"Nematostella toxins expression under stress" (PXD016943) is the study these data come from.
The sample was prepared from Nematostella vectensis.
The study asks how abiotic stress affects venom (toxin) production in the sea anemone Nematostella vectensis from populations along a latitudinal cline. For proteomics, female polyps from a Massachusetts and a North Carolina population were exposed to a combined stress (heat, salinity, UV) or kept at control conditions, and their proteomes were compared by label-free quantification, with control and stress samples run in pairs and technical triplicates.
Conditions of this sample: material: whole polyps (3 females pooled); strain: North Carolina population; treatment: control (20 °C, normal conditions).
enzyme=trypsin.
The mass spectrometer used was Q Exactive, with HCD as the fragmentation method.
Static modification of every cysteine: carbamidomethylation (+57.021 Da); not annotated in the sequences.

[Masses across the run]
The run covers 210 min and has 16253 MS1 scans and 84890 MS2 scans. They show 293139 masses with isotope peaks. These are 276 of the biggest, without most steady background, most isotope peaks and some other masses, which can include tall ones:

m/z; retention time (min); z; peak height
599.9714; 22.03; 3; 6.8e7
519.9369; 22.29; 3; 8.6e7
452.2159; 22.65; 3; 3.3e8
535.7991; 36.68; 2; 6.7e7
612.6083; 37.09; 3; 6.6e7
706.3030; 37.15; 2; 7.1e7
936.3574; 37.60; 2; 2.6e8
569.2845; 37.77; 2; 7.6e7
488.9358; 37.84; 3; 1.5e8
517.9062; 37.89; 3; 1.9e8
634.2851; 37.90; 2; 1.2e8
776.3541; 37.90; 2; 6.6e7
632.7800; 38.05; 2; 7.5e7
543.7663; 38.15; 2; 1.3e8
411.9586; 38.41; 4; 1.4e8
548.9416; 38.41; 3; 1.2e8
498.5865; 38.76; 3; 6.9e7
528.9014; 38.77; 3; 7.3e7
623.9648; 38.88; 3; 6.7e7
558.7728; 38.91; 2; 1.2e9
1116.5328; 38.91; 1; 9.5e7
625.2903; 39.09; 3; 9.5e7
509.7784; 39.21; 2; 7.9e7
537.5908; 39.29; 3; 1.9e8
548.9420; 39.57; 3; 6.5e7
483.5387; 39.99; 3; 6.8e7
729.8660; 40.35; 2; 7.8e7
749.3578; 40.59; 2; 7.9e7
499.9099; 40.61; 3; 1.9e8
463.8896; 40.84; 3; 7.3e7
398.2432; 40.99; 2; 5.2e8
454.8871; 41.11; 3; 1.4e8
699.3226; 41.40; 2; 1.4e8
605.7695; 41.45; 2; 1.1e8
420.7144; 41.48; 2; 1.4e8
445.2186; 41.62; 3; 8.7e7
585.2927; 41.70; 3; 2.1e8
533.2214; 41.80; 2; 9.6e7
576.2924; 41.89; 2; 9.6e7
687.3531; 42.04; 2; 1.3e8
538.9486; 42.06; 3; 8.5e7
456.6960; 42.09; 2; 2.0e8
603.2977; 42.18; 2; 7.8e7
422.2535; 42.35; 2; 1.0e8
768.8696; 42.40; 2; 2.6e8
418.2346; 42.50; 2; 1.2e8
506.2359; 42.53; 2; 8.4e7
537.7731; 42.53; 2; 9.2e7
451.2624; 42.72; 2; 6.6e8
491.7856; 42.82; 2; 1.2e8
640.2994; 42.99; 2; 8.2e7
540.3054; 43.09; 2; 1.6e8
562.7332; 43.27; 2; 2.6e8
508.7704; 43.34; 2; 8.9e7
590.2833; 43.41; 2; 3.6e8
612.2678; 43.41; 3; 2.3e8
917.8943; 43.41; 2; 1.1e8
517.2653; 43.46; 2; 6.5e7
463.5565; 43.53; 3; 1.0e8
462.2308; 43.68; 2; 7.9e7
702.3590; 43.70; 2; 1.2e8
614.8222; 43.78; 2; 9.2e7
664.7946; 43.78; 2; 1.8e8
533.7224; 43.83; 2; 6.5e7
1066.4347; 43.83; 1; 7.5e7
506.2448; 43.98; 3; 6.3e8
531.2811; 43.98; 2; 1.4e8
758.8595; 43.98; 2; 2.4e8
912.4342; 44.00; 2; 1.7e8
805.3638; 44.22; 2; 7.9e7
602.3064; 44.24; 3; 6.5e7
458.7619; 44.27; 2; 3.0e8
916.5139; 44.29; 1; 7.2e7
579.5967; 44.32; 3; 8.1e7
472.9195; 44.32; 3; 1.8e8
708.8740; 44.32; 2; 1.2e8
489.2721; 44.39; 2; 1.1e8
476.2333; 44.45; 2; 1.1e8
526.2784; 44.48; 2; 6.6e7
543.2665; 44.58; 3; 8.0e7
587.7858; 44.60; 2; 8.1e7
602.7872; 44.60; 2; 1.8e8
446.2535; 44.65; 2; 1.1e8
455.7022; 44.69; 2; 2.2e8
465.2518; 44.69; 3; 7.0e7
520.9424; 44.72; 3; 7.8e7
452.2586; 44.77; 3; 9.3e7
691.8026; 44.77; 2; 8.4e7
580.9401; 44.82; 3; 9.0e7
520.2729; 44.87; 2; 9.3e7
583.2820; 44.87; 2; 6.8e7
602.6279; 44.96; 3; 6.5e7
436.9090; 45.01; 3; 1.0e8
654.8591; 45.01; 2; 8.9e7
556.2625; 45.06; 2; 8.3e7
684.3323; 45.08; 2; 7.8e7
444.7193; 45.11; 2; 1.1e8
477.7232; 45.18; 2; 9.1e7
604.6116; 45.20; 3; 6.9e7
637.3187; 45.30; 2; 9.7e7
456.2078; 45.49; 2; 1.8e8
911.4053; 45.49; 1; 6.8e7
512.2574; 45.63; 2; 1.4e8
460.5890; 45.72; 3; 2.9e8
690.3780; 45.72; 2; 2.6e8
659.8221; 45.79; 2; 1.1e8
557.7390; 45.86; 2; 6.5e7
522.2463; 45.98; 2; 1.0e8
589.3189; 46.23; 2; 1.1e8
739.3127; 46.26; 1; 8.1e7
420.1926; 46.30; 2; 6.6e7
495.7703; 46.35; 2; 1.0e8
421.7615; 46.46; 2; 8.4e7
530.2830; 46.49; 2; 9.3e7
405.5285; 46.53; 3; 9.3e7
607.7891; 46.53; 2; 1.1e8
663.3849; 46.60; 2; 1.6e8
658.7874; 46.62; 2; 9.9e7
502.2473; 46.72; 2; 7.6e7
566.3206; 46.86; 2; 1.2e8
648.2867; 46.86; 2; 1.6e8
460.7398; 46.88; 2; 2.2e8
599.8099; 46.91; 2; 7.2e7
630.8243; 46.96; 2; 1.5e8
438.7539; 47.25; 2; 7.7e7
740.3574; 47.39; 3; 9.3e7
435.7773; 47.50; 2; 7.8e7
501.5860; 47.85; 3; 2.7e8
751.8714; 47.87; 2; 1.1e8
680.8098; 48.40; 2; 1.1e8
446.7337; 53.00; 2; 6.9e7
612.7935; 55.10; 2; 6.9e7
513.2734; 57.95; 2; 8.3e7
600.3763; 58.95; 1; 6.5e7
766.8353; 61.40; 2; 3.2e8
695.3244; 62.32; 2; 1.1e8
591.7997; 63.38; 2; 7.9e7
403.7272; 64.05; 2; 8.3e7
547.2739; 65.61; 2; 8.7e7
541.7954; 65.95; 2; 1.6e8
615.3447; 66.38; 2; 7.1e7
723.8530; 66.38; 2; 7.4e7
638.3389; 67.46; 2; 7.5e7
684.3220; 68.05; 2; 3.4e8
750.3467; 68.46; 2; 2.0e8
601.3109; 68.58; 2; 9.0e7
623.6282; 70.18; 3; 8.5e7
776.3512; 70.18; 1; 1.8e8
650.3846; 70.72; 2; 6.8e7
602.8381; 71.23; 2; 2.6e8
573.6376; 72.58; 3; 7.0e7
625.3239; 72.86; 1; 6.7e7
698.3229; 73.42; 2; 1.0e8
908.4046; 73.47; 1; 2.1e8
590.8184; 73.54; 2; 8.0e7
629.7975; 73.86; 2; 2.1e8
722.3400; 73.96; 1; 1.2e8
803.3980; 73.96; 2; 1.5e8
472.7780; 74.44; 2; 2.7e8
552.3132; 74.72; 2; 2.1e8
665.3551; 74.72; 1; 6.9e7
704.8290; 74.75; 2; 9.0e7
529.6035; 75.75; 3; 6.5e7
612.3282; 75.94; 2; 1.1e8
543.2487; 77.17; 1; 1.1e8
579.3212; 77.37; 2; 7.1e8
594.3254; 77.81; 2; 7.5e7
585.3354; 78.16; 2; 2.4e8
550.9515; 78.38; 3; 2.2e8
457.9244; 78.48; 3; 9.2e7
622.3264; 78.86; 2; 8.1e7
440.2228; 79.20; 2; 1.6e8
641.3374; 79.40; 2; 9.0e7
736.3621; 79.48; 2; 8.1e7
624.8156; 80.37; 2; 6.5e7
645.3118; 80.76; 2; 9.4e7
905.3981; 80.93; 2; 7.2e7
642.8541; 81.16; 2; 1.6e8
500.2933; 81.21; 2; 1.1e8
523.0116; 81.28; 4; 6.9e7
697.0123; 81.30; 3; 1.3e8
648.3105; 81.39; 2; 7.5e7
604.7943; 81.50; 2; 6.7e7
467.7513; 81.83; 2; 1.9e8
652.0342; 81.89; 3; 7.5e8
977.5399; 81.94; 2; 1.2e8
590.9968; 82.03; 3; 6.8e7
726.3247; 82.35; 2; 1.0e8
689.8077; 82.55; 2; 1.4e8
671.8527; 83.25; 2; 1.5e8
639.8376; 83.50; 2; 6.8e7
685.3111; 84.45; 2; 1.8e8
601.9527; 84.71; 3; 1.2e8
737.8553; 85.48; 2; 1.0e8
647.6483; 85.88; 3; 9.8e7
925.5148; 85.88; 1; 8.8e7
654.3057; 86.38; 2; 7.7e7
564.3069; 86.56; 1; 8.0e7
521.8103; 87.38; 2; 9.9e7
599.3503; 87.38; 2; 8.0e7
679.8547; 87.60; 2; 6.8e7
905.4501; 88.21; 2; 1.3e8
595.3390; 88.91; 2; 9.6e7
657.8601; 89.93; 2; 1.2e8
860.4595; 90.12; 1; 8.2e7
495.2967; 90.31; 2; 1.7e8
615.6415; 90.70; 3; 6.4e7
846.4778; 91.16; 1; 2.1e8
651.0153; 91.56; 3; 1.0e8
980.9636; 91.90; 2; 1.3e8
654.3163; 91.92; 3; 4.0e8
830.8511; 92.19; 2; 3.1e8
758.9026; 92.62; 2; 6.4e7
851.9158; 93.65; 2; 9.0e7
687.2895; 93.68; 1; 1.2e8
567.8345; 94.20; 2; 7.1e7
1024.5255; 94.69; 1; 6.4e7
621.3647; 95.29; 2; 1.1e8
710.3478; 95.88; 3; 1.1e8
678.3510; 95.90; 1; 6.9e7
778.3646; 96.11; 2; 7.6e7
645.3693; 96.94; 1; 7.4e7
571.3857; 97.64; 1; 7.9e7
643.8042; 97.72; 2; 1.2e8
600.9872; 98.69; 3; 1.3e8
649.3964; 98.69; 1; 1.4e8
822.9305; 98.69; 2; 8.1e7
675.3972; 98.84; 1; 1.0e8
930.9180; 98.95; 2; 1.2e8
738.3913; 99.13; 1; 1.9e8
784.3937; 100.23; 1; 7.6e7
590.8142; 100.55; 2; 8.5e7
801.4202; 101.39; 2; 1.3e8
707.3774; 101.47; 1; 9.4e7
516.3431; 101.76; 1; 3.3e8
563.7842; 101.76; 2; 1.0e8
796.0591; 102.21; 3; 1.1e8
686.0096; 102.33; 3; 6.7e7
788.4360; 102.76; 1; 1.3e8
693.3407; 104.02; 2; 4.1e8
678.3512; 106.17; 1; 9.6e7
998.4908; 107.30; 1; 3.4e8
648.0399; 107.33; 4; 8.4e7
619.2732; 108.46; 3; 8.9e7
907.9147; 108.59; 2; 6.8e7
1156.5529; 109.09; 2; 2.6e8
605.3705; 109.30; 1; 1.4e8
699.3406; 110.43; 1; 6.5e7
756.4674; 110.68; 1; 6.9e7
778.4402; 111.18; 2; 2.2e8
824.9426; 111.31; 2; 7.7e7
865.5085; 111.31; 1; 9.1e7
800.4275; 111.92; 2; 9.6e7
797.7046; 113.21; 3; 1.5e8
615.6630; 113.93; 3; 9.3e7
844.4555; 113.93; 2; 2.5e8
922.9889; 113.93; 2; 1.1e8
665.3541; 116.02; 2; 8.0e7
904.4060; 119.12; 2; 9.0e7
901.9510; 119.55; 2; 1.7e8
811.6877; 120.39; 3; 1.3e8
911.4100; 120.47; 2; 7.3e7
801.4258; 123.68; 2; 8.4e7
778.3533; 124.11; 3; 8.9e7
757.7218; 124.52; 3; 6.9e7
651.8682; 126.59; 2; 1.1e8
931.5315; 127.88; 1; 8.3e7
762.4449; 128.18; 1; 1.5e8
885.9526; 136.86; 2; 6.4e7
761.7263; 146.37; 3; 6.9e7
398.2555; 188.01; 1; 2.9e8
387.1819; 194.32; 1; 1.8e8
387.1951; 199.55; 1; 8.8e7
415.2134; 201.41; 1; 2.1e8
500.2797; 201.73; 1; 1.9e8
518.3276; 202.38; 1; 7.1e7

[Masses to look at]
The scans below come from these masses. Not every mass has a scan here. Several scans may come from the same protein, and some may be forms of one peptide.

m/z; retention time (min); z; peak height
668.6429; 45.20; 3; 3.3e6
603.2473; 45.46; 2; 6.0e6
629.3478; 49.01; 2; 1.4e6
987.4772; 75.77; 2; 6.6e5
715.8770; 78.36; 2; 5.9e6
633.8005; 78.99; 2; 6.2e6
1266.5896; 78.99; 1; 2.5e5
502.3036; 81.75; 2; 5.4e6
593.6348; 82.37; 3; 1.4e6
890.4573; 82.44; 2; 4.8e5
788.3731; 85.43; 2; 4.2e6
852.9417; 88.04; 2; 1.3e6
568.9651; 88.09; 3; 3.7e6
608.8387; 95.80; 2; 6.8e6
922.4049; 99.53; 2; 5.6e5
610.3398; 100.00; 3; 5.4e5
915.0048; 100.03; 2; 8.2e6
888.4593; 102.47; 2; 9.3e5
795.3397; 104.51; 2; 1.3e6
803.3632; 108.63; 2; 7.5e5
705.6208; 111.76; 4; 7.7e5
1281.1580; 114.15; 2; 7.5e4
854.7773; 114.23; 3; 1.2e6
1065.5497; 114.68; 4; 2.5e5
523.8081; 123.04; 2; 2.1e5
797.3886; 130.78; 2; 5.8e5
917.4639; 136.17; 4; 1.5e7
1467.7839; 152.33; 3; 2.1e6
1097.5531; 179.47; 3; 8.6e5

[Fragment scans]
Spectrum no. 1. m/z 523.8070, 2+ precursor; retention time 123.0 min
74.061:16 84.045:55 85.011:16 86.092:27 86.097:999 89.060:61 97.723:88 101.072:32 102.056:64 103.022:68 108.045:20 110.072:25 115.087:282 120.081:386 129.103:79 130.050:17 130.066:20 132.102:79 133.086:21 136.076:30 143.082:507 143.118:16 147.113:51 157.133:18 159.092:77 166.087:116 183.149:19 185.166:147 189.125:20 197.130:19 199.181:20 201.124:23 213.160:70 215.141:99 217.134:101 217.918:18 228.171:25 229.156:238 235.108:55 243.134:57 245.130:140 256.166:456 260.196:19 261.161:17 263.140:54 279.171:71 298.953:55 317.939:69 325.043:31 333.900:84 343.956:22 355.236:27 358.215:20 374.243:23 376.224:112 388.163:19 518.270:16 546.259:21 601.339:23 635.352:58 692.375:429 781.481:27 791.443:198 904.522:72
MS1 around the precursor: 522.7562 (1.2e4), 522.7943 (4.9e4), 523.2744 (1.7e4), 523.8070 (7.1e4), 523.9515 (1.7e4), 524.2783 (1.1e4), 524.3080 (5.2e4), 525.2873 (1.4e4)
Best match: [+43.0058]-VLVGGGFNLK
Estimated confidence: strong, 90%
Source protein: Nocturnin (NEMVEDRAFT_v1g245997, A7SLA8)
Explained peaks:
ion	m/z
y1+	147.113
y2+	260.196
y3+	374.243
y6+	635.352
y7+	692.375
y8+	791.443
y9+	904.522
b1+	143.082
b2+	256.166
b3+	355.236
y1-H2O+	129.103
a1+	115.087
a2+	228.171
int LV-CO	185.166
int LV	213.160
imm L/I	86.097
imm F	120.081

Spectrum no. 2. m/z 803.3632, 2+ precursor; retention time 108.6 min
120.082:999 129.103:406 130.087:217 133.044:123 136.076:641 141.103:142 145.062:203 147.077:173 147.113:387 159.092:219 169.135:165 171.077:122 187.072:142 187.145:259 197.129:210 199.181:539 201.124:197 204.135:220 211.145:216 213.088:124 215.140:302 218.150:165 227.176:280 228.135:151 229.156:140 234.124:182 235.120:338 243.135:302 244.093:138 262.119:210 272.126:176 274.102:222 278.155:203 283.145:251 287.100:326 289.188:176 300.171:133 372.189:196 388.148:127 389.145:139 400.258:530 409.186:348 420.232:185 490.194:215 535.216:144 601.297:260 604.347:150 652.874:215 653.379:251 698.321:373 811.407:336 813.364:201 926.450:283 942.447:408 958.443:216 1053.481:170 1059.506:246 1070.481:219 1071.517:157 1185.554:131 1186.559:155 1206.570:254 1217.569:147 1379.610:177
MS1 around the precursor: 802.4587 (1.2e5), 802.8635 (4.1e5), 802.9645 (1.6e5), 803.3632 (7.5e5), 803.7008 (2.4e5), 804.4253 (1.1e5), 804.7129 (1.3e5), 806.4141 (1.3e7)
Best match: unknown

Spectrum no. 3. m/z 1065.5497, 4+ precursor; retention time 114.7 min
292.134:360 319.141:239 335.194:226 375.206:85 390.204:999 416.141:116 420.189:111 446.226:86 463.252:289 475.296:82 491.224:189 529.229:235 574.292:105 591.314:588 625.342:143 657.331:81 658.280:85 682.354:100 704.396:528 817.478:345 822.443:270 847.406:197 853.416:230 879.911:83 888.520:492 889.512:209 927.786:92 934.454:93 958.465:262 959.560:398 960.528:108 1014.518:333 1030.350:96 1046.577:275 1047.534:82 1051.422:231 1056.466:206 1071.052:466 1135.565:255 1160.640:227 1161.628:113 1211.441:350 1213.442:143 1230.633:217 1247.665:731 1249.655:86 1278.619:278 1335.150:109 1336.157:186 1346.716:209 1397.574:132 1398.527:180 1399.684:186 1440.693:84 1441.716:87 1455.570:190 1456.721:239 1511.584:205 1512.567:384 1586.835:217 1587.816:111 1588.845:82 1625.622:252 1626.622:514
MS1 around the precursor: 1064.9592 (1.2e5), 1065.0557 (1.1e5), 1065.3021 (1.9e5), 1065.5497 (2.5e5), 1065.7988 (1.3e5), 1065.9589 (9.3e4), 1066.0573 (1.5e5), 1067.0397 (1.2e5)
Best match: MRPGVICNNQTGTKDEIIIEGNDIELVSNSAALIQQSTK as its M+2 isotope
Estimated confidence: strong, 90%
Source protein: Large ribosomal subunit protein uL6 (NEMVEDRAFT_v1g242566, A7S3C2)
Explained peaks:
ion	m/z
y3+	335.194
y4+	463.252
y5+	591.314
y6+	704.396
y7+	817.478
y8+	888.520
y9+	959.560
y10+	1046.577
y11+	1160.640
y12+	1247.665
y13+	1346.716
y15+	1588.845
b18++	1014.518
b19++	1071.052
b20++	1135.565
b23++	1278.619
b24++	1335.150
b25++	1399.684
y4-NH3+	446.226
y5-NH3+	574.292
y12-NH3+	1230.633
int EGND	416.141

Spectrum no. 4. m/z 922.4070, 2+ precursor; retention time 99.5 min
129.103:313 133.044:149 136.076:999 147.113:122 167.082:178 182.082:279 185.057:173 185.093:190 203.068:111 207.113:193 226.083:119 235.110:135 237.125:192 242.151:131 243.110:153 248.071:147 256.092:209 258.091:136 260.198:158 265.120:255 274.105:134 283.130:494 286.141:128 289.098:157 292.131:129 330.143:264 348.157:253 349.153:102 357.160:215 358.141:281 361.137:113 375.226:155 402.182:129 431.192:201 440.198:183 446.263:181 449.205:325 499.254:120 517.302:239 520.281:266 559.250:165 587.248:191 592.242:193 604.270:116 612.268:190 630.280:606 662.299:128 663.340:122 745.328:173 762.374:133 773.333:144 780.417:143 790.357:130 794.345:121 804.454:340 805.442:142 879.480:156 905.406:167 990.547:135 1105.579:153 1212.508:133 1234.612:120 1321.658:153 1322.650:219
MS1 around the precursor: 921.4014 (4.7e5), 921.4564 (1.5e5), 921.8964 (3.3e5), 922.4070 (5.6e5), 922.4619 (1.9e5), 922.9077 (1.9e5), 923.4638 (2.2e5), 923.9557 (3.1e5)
Best match: DSASCSEDSVSSLAADLK as its M+2 isotope
Estimated confidence: strong, 90%
Source protein: Nocturnin (NEMVEDRAFT_v1g245997, A7SLA8)
Explained peaks:
ion	m/z
y1+	147.113
y2+	260.198
y3+	375.226
y4+	446.263
y5+	517.302
y8+	804.454
y10+	990.547
y11+	1105.579
y12+	1234.612
y13+	1321.658
b2+	203.068
b3+	274.105
b4+	361.137
y1-H2O+	129.103
b2-H2O+	185.057
b3-H2O+	256.092
imm C(cam)	133.044
y13+ 13C	1322.650

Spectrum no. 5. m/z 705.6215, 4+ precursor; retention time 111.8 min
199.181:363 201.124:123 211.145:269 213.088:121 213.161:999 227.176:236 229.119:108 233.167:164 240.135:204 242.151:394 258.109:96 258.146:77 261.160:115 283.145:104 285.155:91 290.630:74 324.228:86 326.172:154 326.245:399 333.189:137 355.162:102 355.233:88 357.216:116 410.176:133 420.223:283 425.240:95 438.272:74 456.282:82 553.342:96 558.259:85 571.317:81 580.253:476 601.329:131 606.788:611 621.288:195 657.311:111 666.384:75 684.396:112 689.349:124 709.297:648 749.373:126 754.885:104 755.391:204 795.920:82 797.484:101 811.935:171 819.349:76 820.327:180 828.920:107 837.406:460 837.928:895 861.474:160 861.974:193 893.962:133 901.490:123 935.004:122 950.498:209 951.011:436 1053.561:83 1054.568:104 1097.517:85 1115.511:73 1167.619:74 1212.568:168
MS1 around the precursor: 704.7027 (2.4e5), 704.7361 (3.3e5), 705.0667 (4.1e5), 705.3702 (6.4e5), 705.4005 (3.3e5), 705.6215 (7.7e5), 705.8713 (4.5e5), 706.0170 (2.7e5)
Best match: EKVVDLLNEEKPDLVFLQECSSAR as its M+1 isotope
Estimated confidence: very strong, 99%
Source protein: Nocturnin (NEMVEDRAFT_v1g245997, A7SLA8)
Explained peaks:
ion	m/z
y3+	333.189
y4+	420.223
y5+	580.253
y5++	290.630
y6+	709.297
y9+	1097.517
b2+	258.146
b3+	357.216
b4+	456.282
b5+	571.317
b6+	684.396
b7+	797.484
b13++	755.391
b14++	811.935
b15++	861.474
b16++	935.004
y7-H2O+	819.349
y7-NH3+	820.327
y7-H2O++	410.176
b2-H2O+	240.135
b4-H2O+	438.272
b6-H2O+	666.384
int PDL	326.172
int PDLV	425.240
b15++ 13C	861.974

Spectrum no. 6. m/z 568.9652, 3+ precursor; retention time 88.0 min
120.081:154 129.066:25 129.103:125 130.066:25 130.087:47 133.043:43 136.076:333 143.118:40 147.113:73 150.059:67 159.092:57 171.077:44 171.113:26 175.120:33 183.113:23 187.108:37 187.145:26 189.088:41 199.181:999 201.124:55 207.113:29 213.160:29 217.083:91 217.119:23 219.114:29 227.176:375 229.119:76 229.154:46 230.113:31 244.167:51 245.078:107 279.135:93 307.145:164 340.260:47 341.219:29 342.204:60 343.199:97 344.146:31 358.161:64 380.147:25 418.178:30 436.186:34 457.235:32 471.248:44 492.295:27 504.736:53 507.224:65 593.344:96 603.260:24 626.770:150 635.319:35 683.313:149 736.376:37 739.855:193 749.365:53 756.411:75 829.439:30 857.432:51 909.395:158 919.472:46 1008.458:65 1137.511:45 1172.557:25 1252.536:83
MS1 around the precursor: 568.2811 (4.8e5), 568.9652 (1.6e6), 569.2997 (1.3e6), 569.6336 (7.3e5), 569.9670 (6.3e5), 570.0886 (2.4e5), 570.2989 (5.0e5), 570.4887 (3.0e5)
Best match: LILLDEVCNKAECK
Estimated confidence: very strong, 99%
Source protein: Nocturnin (NEMVEDRAFT_v1g245997, A7SLA8)
Explained peaks:
ion	m/z
y1+	147.113
y2+	307.145
y3+	436.186
y4+	507.224
y5+	635.319
y6+	749.365
y7+	909.395
y8+	1008.458
y8++	504.736
y9+	1137.511
y10+	1252.536
y10++	626.770
y11++	683.313
y12++	739.855
b2+	227.176
b3+	340.260
y1-H2O+	129.103
y1-NH3+	130.087
y3-H2O+	418.178
a2+	199.181
int LD-CO	201.124
int DE-CO	217.083
int LD	229.119
int DE	245.078
int LLD	342.204
int DEV	344.146
int LDE	358.161
int LLDE	471.248
imm C(cam)	133.043

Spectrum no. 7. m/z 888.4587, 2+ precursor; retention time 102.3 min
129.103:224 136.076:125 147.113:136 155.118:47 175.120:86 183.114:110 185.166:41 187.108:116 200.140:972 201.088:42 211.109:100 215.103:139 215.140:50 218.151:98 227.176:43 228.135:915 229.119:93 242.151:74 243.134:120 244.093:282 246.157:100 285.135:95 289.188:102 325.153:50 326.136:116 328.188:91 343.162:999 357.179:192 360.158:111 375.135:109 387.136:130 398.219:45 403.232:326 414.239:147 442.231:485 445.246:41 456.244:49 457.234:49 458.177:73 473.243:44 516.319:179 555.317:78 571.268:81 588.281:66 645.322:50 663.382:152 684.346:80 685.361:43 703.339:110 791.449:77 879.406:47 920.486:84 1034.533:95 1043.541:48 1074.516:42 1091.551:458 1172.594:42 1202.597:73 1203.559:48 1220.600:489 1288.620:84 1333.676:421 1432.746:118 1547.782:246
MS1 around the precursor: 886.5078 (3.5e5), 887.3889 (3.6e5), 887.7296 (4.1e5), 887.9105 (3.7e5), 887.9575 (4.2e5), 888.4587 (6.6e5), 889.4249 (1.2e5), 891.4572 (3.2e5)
Best match: no confident match

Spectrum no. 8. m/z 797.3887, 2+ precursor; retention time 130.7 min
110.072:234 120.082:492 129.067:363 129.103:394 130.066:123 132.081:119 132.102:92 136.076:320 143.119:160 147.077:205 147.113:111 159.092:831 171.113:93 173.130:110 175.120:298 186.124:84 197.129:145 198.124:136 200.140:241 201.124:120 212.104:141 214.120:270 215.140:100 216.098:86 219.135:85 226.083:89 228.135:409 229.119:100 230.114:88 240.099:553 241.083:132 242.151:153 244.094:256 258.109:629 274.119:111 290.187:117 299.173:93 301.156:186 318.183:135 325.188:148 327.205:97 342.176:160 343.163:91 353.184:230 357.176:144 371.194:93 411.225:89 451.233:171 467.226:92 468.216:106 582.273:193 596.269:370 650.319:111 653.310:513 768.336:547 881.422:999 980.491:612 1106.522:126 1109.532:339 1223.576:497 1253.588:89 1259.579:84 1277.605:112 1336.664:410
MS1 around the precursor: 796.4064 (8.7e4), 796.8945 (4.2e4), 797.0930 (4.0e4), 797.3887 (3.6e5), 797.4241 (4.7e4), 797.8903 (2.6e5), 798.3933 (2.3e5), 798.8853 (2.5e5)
Best match: EQLNEVLDAMFER
Estimated confidence: very strong, 99%
Source protein: cAMP-dependent protein kinase type II regulatory subunit (NEMVEDRAFT_v1g169332, A7SDH8)
Explained peaks:
ion	m/z
y1+	175.120
y3+	451.233
y4+	582.273
y5+	653.310
y6+	768.336
y7+	881.422
y8+	980.491
y9+	1109.532
y10+	1223.576
y11+	1336.664
b2+	258.109
b3+	371.194
b2-H2O+	240.099
b2-NH3+	241.083
b3-H2O+	353.184
b4-H2O+	467.226
b5-H2O+	596.269
a2+	230.114
int LN-CO	200.140
int EV-CO	201.124
int NE-CO	216.098
int NE-H2O	226.083
int LN	228.135
int EV	229.119
int QL	242.151
int NE	244.094
int NEV	343.163
int LNE	357.176
imm F	120.082

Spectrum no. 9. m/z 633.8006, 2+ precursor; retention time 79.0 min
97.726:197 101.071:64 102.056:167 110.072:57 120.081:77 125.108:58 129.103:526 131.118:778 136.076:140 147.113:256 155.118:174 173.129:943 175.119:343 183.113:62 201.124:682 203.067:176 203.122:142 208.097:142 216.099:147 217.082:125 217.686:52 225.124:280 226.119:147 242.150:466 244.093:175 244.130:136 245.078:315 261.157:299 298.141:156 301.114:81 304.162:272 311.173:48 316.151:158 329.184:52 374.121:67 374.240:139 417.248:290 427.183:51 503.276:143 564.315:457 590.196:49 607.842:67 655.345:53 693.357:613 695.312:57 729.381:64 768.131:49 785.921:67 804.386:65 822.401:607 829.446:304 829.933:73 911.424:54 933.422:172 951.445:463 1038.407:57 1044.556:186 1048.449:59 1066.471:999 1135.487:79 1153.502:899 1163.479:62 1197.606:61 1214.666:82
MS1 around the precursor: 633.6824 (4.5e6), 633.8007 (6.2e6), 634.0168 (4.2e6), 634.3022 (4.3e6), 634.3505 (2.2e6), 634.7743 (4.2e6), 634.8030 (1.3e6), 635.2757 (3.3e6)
Best match: LSDEEEFLER
Estimated confidence: very strong, 99%
Source protein: Nocturnin (NEMVEDRAFT_v1g245997, A7SLA8)
Explained peaks:
ion	m/z
y1+	175.119
y2+	304.162
y3+	417.248
y4+	564.315
y5+	693.357
y6+	822.401
y7+	951.445
y8+	1066.471
y9+	1153.502
b2+	201.124
b3+	316.151
y6-H2O+	804.386
y9-H2O+	1135.487
b2-H2O+	183.113
b3-H2O+	298.141
b4-H2O+	427.183
a2+	173.129
int SD	203.067
int DE-CO	217.082
int DE	245.078
int DEE	374.121
imm E	102.056
imm F	120.081

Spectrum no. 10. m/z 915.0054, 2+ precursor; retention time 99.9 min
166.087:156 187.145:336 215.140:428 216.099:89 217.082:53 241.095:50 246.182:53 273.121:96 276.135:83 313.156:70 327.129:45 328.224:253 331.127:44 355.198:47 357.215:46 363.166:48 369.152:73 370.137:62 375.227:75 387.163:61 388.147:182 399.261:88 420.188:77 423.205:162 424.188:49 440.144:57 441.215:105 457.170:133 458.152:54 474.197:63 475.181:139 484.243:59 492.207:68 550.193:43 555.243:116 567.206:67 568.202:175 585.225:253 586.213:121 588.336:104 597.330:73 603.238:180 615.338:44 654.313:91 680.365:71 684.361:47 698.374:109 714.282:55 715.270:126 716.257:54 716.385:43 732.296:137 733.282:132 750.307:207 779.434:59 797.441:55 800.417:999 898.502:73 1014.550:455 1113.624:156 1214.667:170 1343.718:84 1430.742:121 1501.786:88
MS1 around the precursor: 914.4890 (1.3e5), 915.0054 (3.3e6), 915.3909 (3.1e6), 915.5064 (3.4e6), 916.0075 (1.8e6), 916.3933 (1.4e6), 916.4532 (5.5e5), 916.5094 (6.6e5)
Best match: TILASETVTIPDNVEVK
Estimated confidence: very strong, 99%
Source protein: Large ribosomal subunit protein uL6 (NEMVEDRAFT_v1g242566, A7S3C2)
Explained peaks:
ion	m/z
y2+	246.182
y3+	375.227
y5+	588.336
y7+	800.417
y9+	1014.550
y10+	1113.624
y11+	1214.667
y12+	1343.718
y13+	1430.742
y14+	1501.786
b2+	215.140
b3+	328.224
b4+	399.261
b6+	615.338
b7+	716.385
y3-H2O+	357.215
b6-H2O+	597.330
b7-H2O+	698.374
b8-H2O+	797.441
a2+	187.145
int SE	217.082
int PDN	327.129
int PDNVE	555.243
int PDNVEV	654.313

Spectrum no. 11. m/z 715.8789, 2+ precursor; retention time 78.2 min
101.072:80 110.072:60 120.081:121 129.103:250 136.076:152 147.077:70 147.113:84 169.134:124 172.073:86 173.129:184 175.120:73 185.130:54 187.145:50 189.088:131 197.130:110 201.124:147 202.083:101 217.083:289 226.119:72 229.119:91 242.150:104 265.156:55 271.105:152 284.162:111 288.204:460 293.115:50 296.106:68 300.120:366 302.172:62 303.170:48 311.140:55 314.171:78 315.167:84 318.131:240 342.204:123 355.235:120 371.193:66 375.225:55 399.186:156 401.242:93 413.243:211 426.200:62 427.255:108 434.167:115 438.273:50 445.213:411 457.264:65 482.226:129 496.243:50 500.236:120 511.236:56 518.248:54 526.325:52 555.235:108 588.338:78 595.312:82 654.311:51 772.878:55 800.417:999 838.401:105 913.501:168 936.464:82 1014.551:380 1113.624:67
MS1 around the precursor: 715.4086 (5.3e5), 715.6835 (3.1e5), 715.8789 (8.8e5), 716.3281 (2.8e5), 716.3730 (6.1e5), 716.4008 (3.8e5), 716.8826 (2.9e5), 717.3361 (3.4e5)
Compared with scan 10, the neutral mass is about 398.25 Da lighter. The peaks in common include that scan's y3+, y5+, y7+, y9+ and y10+. Moved by the same mass: that scan's b6+ to 217.083 (b2+ here), b7+ to 318.131 (b3+ here).
Best match: SETVTIPDNVEVK
Estimated confidence: very strong, 99%
Source protein: Large ribosomal subunit protein uL6 (NEMVEDRAFT_v1g242566, A7S3C2)
Explained peaks:
ion	m/z
y1+	147.113
y3+	375.225
y5+	588.338
y7+	800.417
y8+	913.501
y9+	1014.551
y10+	1113.624
b2+	217.083
b3+	318.131
b5+	518.248
y1-H2O+	129.103
y4-NH3+	457.264
b3-H2O+	300.120
b4-H2O+	399.186
b5-H2O+	500.236
a2+	189.088
int TVT-H2O	284.162
int TVT	302.172
int PDNV	426.200
int PDNVEV	654.311

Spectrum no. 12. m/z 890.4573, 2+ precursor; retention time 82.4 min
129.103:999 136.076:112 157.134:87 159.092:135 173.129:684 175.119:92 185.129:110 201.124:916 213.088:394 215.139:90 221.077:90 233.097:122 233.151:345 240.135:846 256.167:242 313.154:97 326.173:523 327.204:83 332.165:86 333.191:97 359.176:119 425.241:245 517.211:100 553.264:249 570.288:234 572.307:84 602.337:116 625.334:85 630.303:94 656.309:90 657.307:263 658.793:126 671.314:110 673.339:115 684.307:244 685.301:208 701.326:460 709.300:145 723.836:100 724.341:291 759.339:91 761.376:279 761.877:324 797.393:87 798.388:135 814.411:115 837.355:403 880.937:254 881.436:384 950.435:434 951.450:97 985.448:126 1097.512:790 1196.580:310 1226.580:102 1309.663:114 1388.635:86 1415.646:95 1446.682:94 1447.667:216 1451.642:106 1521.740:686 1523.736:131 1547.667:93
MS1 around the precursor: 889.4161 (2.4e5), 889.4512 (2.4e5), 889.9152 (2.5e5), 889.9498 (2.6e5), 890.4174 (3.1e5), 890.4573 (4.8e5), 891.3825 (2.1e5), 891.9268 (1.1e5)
Best match: EKPDLVFLQECSSAR as its M+1 isotope
Estimated confidence: strong, 90%
Source protein: Nocturnin (NEMVEDRAFT_v1g245997, A7SLA8)
Explained peaks:
ion	m/z
y1+	175.119
y3+	333.191
y6+	709.300
y7+	837.355
y8+	950.435
y9+	1097.512
y10+	1196.580
y11+	1309.663
y13+	1521.740
y13++	761.376
b12+	1446.682
b2-H2O+	240.135
a3+	327.204
parent-H2O++	880.937
parent-NH3++	881.436
int PDL	326.173
int PDLV	425.241
int PDLVF	572.307
y13++ 13C	761.877

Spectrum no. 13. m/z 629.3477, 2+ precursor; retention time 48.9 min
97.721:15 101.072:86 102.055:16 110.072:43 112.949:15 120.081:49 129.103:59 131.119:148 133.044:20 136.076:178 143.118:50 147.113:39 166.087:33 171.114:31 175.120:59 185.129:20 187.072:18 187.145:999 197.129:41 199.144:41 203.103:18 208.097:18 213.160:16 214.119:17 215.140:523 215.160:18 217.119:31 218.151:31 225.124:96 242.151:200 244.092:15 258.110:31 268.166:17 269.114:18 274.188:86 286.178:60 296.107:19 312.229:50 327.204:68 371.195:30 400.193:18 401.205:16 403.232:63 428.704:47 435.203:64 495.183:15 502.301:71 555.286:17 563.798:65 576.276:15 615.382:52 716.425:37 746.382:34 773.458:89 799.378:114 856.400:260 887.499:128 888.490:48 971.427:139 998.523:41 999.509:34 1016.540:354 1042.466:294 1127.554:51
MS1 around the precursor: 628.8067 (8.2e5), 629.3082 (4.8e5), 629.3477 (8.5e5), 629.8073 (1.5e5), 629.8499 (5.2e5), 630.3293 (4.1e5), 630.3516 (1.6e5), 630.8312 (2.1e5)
Best match: IQENGTLVEVR
Estimated confidence: very strong, 99%
Source protein: Large ribosomal subunit protein uL6 (NEMVEDRAFT_v1g242566, A7S3C2)
Explained peaks:
ion	m/z
y1+	175.120
y2+	274.188
y3+	403.232
y4+	502.301
y5+	615.382
y7+	773.458
y8+	887.499
y9+	1016.540
b2+	242.151
b3+	371.195
y9-H2O+	998.523
y9-NH3+	999.509
y10-H2O++	563.798
b2-NH3+	225.124
imm Q	101.072
imm E	102.055

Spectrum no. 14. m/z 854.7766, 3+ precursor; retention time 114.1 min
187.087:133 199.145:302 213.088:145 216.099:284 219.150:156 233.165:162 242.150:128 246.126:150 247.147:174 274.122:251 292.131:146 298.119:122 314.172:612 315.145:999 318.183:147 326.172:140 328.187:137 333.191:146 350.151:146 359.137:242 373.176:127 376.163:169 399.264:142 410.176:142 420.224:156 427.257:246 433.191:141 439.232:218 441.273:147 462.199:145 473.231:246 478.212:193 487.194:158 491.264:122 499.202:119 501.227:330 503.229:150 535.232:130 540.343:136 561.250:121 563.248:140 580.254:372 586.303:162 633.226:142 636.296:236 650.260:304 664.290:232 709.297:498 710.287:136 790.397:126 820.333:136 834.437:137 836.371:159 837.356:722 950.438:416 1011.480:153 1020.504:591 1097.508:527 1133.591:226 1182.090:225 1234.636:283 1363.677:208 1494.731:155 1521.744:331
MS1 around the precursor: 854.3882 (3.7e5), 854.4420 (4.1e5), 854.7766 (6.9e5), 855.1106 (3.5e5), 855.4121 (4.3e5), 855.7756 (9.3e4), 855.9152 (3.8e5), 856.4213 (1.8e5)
Best match: VVDLLNEEKPDLVFLQECSSAR as its M+1 isotope
Estimated confidence: very strong, 99%
Source protein: Nocturnin (NEMVEDRAFT_v1g245997, A7SLA8)
Explained peaks:
ion	m/z
y3+	333.191
y4+	420.224
y5+	580.254
y6+	709.297
y7+	837.356
y8+	950.438
y9+	1097.508
y13+	1521.744
y17++	1011.480
y20++	1182.090
b2+	199.145
b3+	314.172
b4+	427.257
b5+	540.343
y7-NH3+	820.333
y7-H2O++	410.176
b11-H2O+	1234.636
a4+	399.264
int PDL	326.172
int VDL	328.187
int VDLL	441.273

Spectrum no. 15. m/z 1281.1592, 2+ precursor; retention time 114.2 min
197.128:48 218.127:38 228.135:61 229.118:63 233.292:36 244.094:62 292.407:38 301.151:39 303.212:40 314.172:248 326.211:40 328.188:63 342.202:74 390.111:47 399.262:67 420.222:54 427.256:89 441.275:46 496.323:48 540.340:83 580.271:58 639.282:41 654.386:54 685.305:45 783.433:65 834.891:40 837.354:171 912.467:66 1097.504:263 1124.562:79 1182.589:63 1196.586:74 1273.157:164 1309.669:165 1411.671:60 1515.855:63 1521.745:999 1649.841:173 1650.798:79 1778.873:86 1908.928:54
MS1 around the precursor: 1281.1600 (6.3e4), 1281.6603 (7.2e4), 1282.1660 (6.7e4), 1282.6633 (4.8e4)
Best match: VVDLLNEEKPDLVFLQECSSAR
Estimated confidence: very strong, 99%
Source protein: Nocturnin (NEMVEDRAFT_v1g245997, A7SLA8)
Explained peaks:
ion	m/z
y4+	420.222
y7+	837.354
y9+	1097.504
y10+	1196.586
y11+	1309.669
y13+	1521.745
y14+	1649.841
y15+	1778.873
y19++	1124.562
b3+	314.172
b4+	427.256
b5+	540.340
b6+	654.386
b7+	783.433
b8+	912.467
a4+	399.262
int LN	228.135
int DL	229.118
int NE	244.094
int VDL	328.188
int DLL	342.202
int VDLL	441.275

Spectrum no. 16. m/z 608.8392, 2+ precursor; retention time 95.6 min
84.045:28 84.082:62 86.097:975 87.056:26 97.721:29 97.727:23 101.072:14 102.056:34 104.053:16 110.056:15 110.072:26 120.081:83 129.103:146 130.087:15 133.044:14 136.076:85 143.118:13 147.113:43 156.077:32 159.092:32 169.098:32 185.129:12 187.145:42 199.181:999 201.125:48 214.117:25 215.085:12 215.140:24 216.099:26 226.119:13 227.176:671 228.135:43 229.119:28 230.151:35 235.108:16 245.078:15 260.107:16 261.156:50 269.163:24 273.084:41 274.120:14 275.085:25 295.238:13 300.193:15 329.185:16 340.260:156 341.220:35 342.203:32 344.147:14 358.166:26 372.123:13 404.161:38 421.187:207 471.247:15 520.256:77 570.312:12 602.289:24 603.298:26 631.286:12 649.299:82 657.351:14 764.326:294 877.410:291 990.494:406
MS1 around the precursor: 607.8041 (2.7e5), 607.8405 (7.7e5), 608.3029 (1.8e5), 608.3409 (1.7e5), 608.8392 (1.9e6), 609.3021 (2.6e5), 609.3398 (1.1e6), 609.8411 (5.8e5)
Against scan 6, this peptide measures about 488.21 Da lighter. Recurring here: scan 6's b2+, b3+ and y1+. Moved by the same mass: that scan's y6+ to 261.156 (y2+ here), y7+ to 421.187 (y3+ here), y8+ to 520.256 (y4+ here), y9+ to 649.299 (y5+ here), y10+ to 764.326 (y6+ here).
Best match: LILLDEVCNK
Estimated confidence: very strong, 99%
Source protein: Nocturnin (NEMVEDRAFT_v1g245997, A7SLA8)
Explained peaks:
ion	m/z
y1+	147.113
y2+	261.156
y3+	421.187
y4+	520.256
y5+	649.299
y6+	764.326
y7+	877.410
y8+	990.494
b2+	227.176
b3+	340.260
y1-H2O+	129.103
y1-NH3+	130.087
y3-NH3+	404.161
y5-H2O+	631.286
a2+	199.181
int LD-CO	201.125
int LD	229.119
int DE	245.078
int VC	260.107
int LLD	342.203
int DEV	344.147
int LLDE	471.247
imm E-H2O	84.045
imm K-NH3	84.082
imm L/I	86.097
imm N	87.056
imm E	102.056
imm C(cam)	133.044

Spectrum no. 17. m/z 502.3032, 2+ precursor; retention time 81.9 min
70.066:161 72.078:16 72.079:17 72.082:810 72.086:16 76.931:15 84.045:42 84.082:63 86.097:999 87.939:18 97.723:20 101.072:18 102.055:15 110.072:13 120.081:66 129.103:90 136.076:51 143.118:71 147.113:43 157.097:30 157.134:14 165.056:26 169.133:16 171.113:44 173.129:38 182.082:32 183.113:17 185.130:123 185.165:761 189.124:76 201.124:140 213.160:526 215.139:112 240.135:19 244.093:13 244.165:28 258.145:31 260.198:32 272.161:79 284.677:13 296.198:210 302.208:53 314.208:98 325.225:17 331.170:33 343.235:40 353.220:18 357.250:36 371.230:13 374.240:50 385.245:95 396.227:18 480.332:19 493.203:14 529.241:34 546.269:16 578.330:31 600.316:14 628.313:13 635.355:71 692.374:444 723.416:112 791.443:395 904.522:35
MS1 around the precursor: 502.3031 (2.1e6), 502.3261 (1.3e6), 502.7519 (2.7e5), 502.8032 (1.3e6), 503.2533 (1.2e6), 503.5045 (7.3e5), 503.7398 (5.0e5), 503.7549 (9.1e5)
Compared with scan 1, the neutral mass is about 43.01 Da lighter. The peaks in common include that scan's y1+, y2+, y3+, y6+, y7+, y8+ and y9+. Shifted by that mass: scan 1's b2+ to 213.160.
Best match: VLVGGGFNLK
Estimated confidence: very strong, 99%
Source protein: Nocturnin (NEMVEDRAFT_v1g245997, A7SLA8)
Explained peaks:
ion	m/z
y1+	147.113
y2+	260.198
y3+	374.240
y5+	578.330
y6+	635.355
y7+	692.374
y8+	791.443
y8++	396.227
y9+	904.522
b2+	213.160
y1-H2O+	129.103
a2+	185.165
int VG	157.097
imm V	72.082
imm K-NH3	84.082
imm L/I	86.097
imm F	120.081

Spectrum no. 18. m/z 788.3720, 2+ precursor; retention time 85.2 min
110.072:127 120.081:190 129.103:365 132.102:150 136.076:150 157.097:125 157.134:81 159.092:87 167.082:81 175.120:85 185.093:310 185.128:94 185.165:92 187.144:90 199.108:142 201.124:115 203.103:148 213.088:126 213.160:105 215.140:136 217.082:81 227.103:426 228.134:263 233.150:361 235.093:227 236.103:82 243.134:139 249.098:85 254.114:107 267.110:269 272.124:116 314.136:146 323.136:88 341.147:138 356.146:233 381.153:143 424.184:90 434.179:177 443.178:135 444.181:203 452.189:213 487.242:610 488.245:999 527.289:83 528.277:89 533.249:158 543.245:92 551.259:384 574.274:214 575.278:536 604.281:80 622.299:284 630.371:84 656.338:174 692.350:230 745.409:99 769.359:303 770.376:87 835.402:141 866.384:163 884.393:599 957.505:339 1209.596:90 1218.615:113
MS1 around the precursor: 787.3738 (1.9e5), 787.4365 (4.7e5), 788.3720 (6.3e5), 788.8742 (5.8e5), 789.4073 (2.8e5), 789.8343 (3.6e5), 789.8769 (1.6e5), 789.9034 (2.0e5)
Best match: unknown

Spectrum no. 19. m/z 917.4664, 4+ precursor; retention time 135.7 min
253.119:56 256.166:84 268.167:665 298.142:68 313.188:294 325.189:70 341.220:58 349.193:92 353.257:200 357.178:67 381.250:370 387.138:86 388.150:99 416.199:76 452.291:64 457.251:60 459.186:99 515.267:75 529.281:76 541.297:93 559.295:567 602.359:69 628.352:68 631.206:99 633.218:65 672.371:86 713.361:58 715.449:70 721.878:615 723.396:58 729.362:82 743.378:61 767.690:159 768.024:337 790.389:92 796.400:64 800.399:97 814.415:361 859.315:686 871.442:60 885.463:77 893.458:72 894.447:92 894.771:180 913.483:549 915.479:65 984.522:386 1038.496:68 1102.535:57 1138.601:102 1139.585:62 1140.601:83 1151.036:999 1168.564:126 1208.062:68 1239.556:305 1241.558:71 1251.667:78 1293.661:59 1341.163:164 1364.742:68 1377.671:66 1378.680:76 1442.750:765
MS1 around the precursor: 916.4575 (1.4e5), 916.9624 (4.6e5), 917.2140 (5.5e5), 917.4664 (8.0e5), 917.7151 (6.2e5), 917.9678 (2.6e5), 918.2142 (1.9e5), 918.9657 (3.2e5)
Best match: no peptide assigned

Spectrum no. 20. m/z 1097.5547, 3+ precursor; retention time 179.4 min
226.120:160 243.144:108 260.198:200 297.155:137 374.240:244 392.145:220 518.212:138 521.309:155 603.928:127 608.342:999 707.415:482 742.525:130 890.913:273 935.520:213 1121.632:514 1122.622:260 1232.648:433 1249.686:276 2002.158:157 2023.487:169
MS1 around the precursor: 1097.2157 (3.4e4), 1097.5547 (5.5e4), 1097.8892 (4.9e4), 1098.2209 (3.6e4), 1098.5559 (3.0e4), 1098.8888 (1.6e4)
Best match: unassigned

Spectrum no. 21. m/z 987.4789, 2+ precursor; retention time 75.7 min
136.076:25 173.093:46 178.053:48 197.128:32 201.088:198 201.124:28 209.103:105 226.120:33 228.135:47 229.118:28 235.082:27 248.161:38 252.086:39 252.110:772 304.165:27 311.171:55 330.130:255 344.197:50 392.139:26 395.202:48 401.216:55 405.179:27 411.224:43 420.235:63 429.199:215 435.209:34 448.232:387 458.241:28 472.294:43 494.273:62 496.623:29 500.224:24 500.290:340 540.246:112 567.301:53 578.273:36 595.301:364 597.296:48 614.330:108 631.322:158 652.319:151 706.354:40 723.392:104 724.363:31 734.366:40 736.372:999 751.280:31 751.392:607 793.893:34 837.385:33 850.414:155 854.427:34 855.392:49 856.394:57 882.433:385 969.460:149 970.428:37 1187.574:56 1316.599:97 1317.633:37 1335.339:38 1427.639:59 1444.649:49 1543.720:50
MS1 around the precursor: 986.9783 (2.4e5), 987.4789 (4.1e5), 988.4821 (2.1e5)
Best match: AEEVVQEGSNQYNLYTK as its M+2 isotope
Estimated confidence: very strong, 99%
Source protein: Nocturnin (NEMVEDRAFT_v1g245997, A7SLA8)
Explained peaks:
ion	m/z
y2+	248.161
y3+	411.224
y10+	1187.574
y11+	1316.599
b2+	201.088
b3+	330.130
b4+	429.199
y12-NH3+	1427.639
a2+	173.093
imm Y	136.076

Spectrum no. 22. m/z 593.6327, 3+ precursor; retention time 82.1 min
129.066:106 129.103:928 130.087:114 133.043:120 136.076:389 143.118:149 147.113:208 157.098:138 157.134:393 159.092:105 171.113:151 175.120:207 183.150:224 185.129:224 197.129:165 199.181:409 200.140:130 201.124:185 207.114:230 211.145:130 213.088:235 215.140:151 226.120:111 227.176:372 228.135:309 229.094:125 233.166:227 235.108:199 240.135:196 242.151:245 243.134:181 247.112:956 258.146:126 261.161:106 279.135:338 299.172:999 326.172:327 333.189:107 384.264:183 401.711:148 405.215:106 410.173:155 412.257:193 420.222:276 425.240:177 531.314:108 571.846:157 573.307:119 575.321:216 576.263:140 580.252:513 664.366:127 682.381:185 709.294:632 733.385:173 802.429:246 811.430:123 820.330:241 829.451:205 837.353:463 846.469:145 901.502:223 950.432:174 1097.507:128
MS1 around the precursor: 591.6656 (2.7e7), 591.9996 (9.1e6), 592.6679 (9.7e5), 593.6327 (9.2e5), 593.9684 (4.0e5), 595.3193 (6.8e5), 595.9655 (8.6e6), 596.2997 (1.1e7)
Relative to scan 15, this peptide measures about 782.43 Da lighter. Shared peaks include scan 15's y4+, y7+ and y9+.
Best match: EKPDLVFLQECSSAR
Estimated confidence: very strong, 99%
Source protein: Nocturnin (NEMVEDRAFT_v1g245997, A7SLA8)
Explained peaks:
ion	m/z
y1+	175.120
y3+	333.189
y4+	420.222
y5+	580.252
y6+	709.294
y7+	837.353
y8+	950.432
y9+	1097.507
b2+	258.146
b6+	682.381
b7+	829.451
y7-NH3+	820.330
y7-H2O++	410.173
b2-H2O+	240.135
b6-H2O+	664.366
b7-H2O+	811.430
int PDL	326.172
int PDLV	425.240
imm C(cam)	133.043

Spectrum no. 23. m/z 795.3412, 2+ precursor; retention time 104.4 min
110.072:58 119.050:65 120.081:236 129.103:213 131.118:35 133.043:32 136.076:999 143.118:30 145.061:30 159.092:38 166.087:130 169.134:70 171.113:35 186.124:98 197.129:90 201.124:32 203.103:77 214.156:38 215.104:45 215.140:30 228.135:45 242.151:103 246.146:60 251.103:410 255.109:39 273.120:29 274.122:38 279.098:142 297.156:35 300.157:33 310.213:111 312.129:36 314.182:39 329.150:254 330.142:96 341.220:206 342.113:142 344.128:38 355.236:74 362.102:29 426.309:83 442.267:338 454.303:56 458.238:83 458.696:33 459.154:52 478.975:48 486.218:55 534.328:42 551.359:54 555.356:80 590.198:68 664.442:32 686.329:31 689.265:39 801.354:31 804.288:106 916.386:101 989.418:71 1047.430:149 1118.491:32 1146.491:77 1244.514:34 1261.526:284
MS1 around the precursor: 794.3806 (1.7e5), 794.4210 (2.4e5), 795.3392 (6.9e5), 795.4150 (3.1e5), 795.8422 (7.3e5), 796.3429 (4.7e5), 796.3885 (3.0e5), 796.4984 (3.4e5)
Best match: GSQGKPMDDMVDYF
Estimated confidence: very strong, 99%
Source protein: Nocturnin (NEMVEDRAFT_v1g245997, A7SLA8)
Explained peaks:
ion	m/z
y1+	166.087
y2+	329.150
b2+	145.061
b3+	273.120
b4+	330.142
b5+	458.238
b7+	686.329
b8+	801.354
b9+	916.386
b9++	458.696
b10+	1047.430
b11+	1146.491
b12+	1261.526
b3-H2O+	255.109
b4-H2O+	312.129
int GK	186.124
int VD	215.104
int DY-CO	251.103
int DY	279.098
int QGK	314.182
int PMD	344.128
int MDD	362.102
int PMDD	459.154
int PMDDM	590.198
int PMDDMV	689.265
imm F	120.081
imm Y	136.076

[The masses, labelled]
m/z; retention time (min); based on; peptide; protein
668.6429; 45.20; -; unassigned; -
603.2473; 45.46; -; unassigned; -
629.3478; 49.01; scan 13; IQENGTLVEVR; Large ribosomal subunit protein uL6 (A7S3C2)
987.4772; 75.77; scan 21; AEEVVQEGSNQYNLYTK as its M+2 isotope; Nocturnin (A7SLA8)
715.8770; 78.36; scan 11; SETVTIPDNVEVK; Large ribosomal subunit protein uL6 (A7S3C2)
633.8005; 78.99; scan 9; LSDEEEFLER; Nocturnin (A7SLA8)
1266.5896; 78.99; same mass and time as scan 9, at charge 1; LSDEEEFLER; Nocturnin (A7SLA8)
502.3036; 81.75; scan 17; VLVGGGFNLK; Nocturnin (A7SLA8)
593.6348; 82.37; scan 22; EKPDLVFLQECSSAR; Nocturnin (A7SLA8)
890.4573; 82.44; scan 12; EKPDLVFLQECSSAR as its M+1 isotope; Nocturnin (A7SLA8)
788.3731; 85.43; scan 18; unassigned; -
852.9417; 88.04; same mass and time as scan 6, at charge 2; LILLDEVCNKAECK; Nocturnin (A7SLA8)
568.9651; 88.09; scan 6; LILLDEVCNKAECK; Nocturnin (A7SLA8)
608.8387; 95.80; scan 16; LILLDEVCNK; Nocturnin (A7SLA8)
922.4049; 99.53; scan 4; DSASCSEDSVSSLAADLK as its M+2 isotope; Nocturnin (A7SLA8)
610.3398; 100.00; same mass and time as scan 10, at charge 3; TILASETVTIPDNVEVK; Large ribosomal subunit protein uL6 (A7S3C2)
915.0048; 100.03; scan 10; TILASETVTIPDNVEVK; Large ribosomal subunit protein uL6 (A7S3C2)
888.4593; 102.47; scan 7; unassigned; -
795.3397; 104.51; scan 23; GSQGKPMDDMVDYF; Nocturnin (A7SLA8)
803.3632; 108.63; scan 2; unassigned; -
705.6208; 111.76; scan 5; EKVVDLLNEEKPDLVFLQECSSAR as its M+1 isotope; Nocturnin (A7SLA8)
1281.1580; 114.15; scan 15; VVDLLNEEKPDLVFLQECSSAR; Nocturnin (A7SLA8)
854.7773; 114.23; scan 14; VVDLLNEEKPDLVFLQECSSAR as its M+1 isotope; Nocturnin (A7SLA8)
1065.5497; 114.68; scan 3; MRPGVICNNQTGTKDEIIIEGNDIELVSNSAALIQQSTK as its M+2 isotope; Large ribosomal subunit protein uL6 (A7S3C2)
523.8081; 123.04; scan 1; [+43.0058]-VLVGGGFNLK; Nocturnin (A7SLA8)
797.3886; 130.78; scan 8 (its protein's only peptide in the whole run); EQLNEVLDAMFER; cAMP-dependent protein kinase type II regulatory subunit (A7SDH8) (rests on one peptide)
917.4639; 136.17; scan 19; unassigned; -
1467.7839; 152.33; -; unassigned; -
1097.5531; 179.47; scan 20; unassigned; -

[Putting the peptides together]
- Scans 1, 4, 5, 6, 9, 12, 14, 15, 16, 17, 21, 22 and 23: 10 peptides of Nocturnin (NEMVEDRAFT_v1g245997, A7SLA8). These scans cover residues 7-24, 70-93, 145-154, 175-198 and 202-232 of its 265 residues.
- Scans 3, 10, 11 and 13: 4 peptides of Large ribosomal subunit protein uL6 (NEMVEDRAFT_v1g242566, A7S3C2). These scans cover residues 3-19, 103-113 and 126-164 of its 189 residues.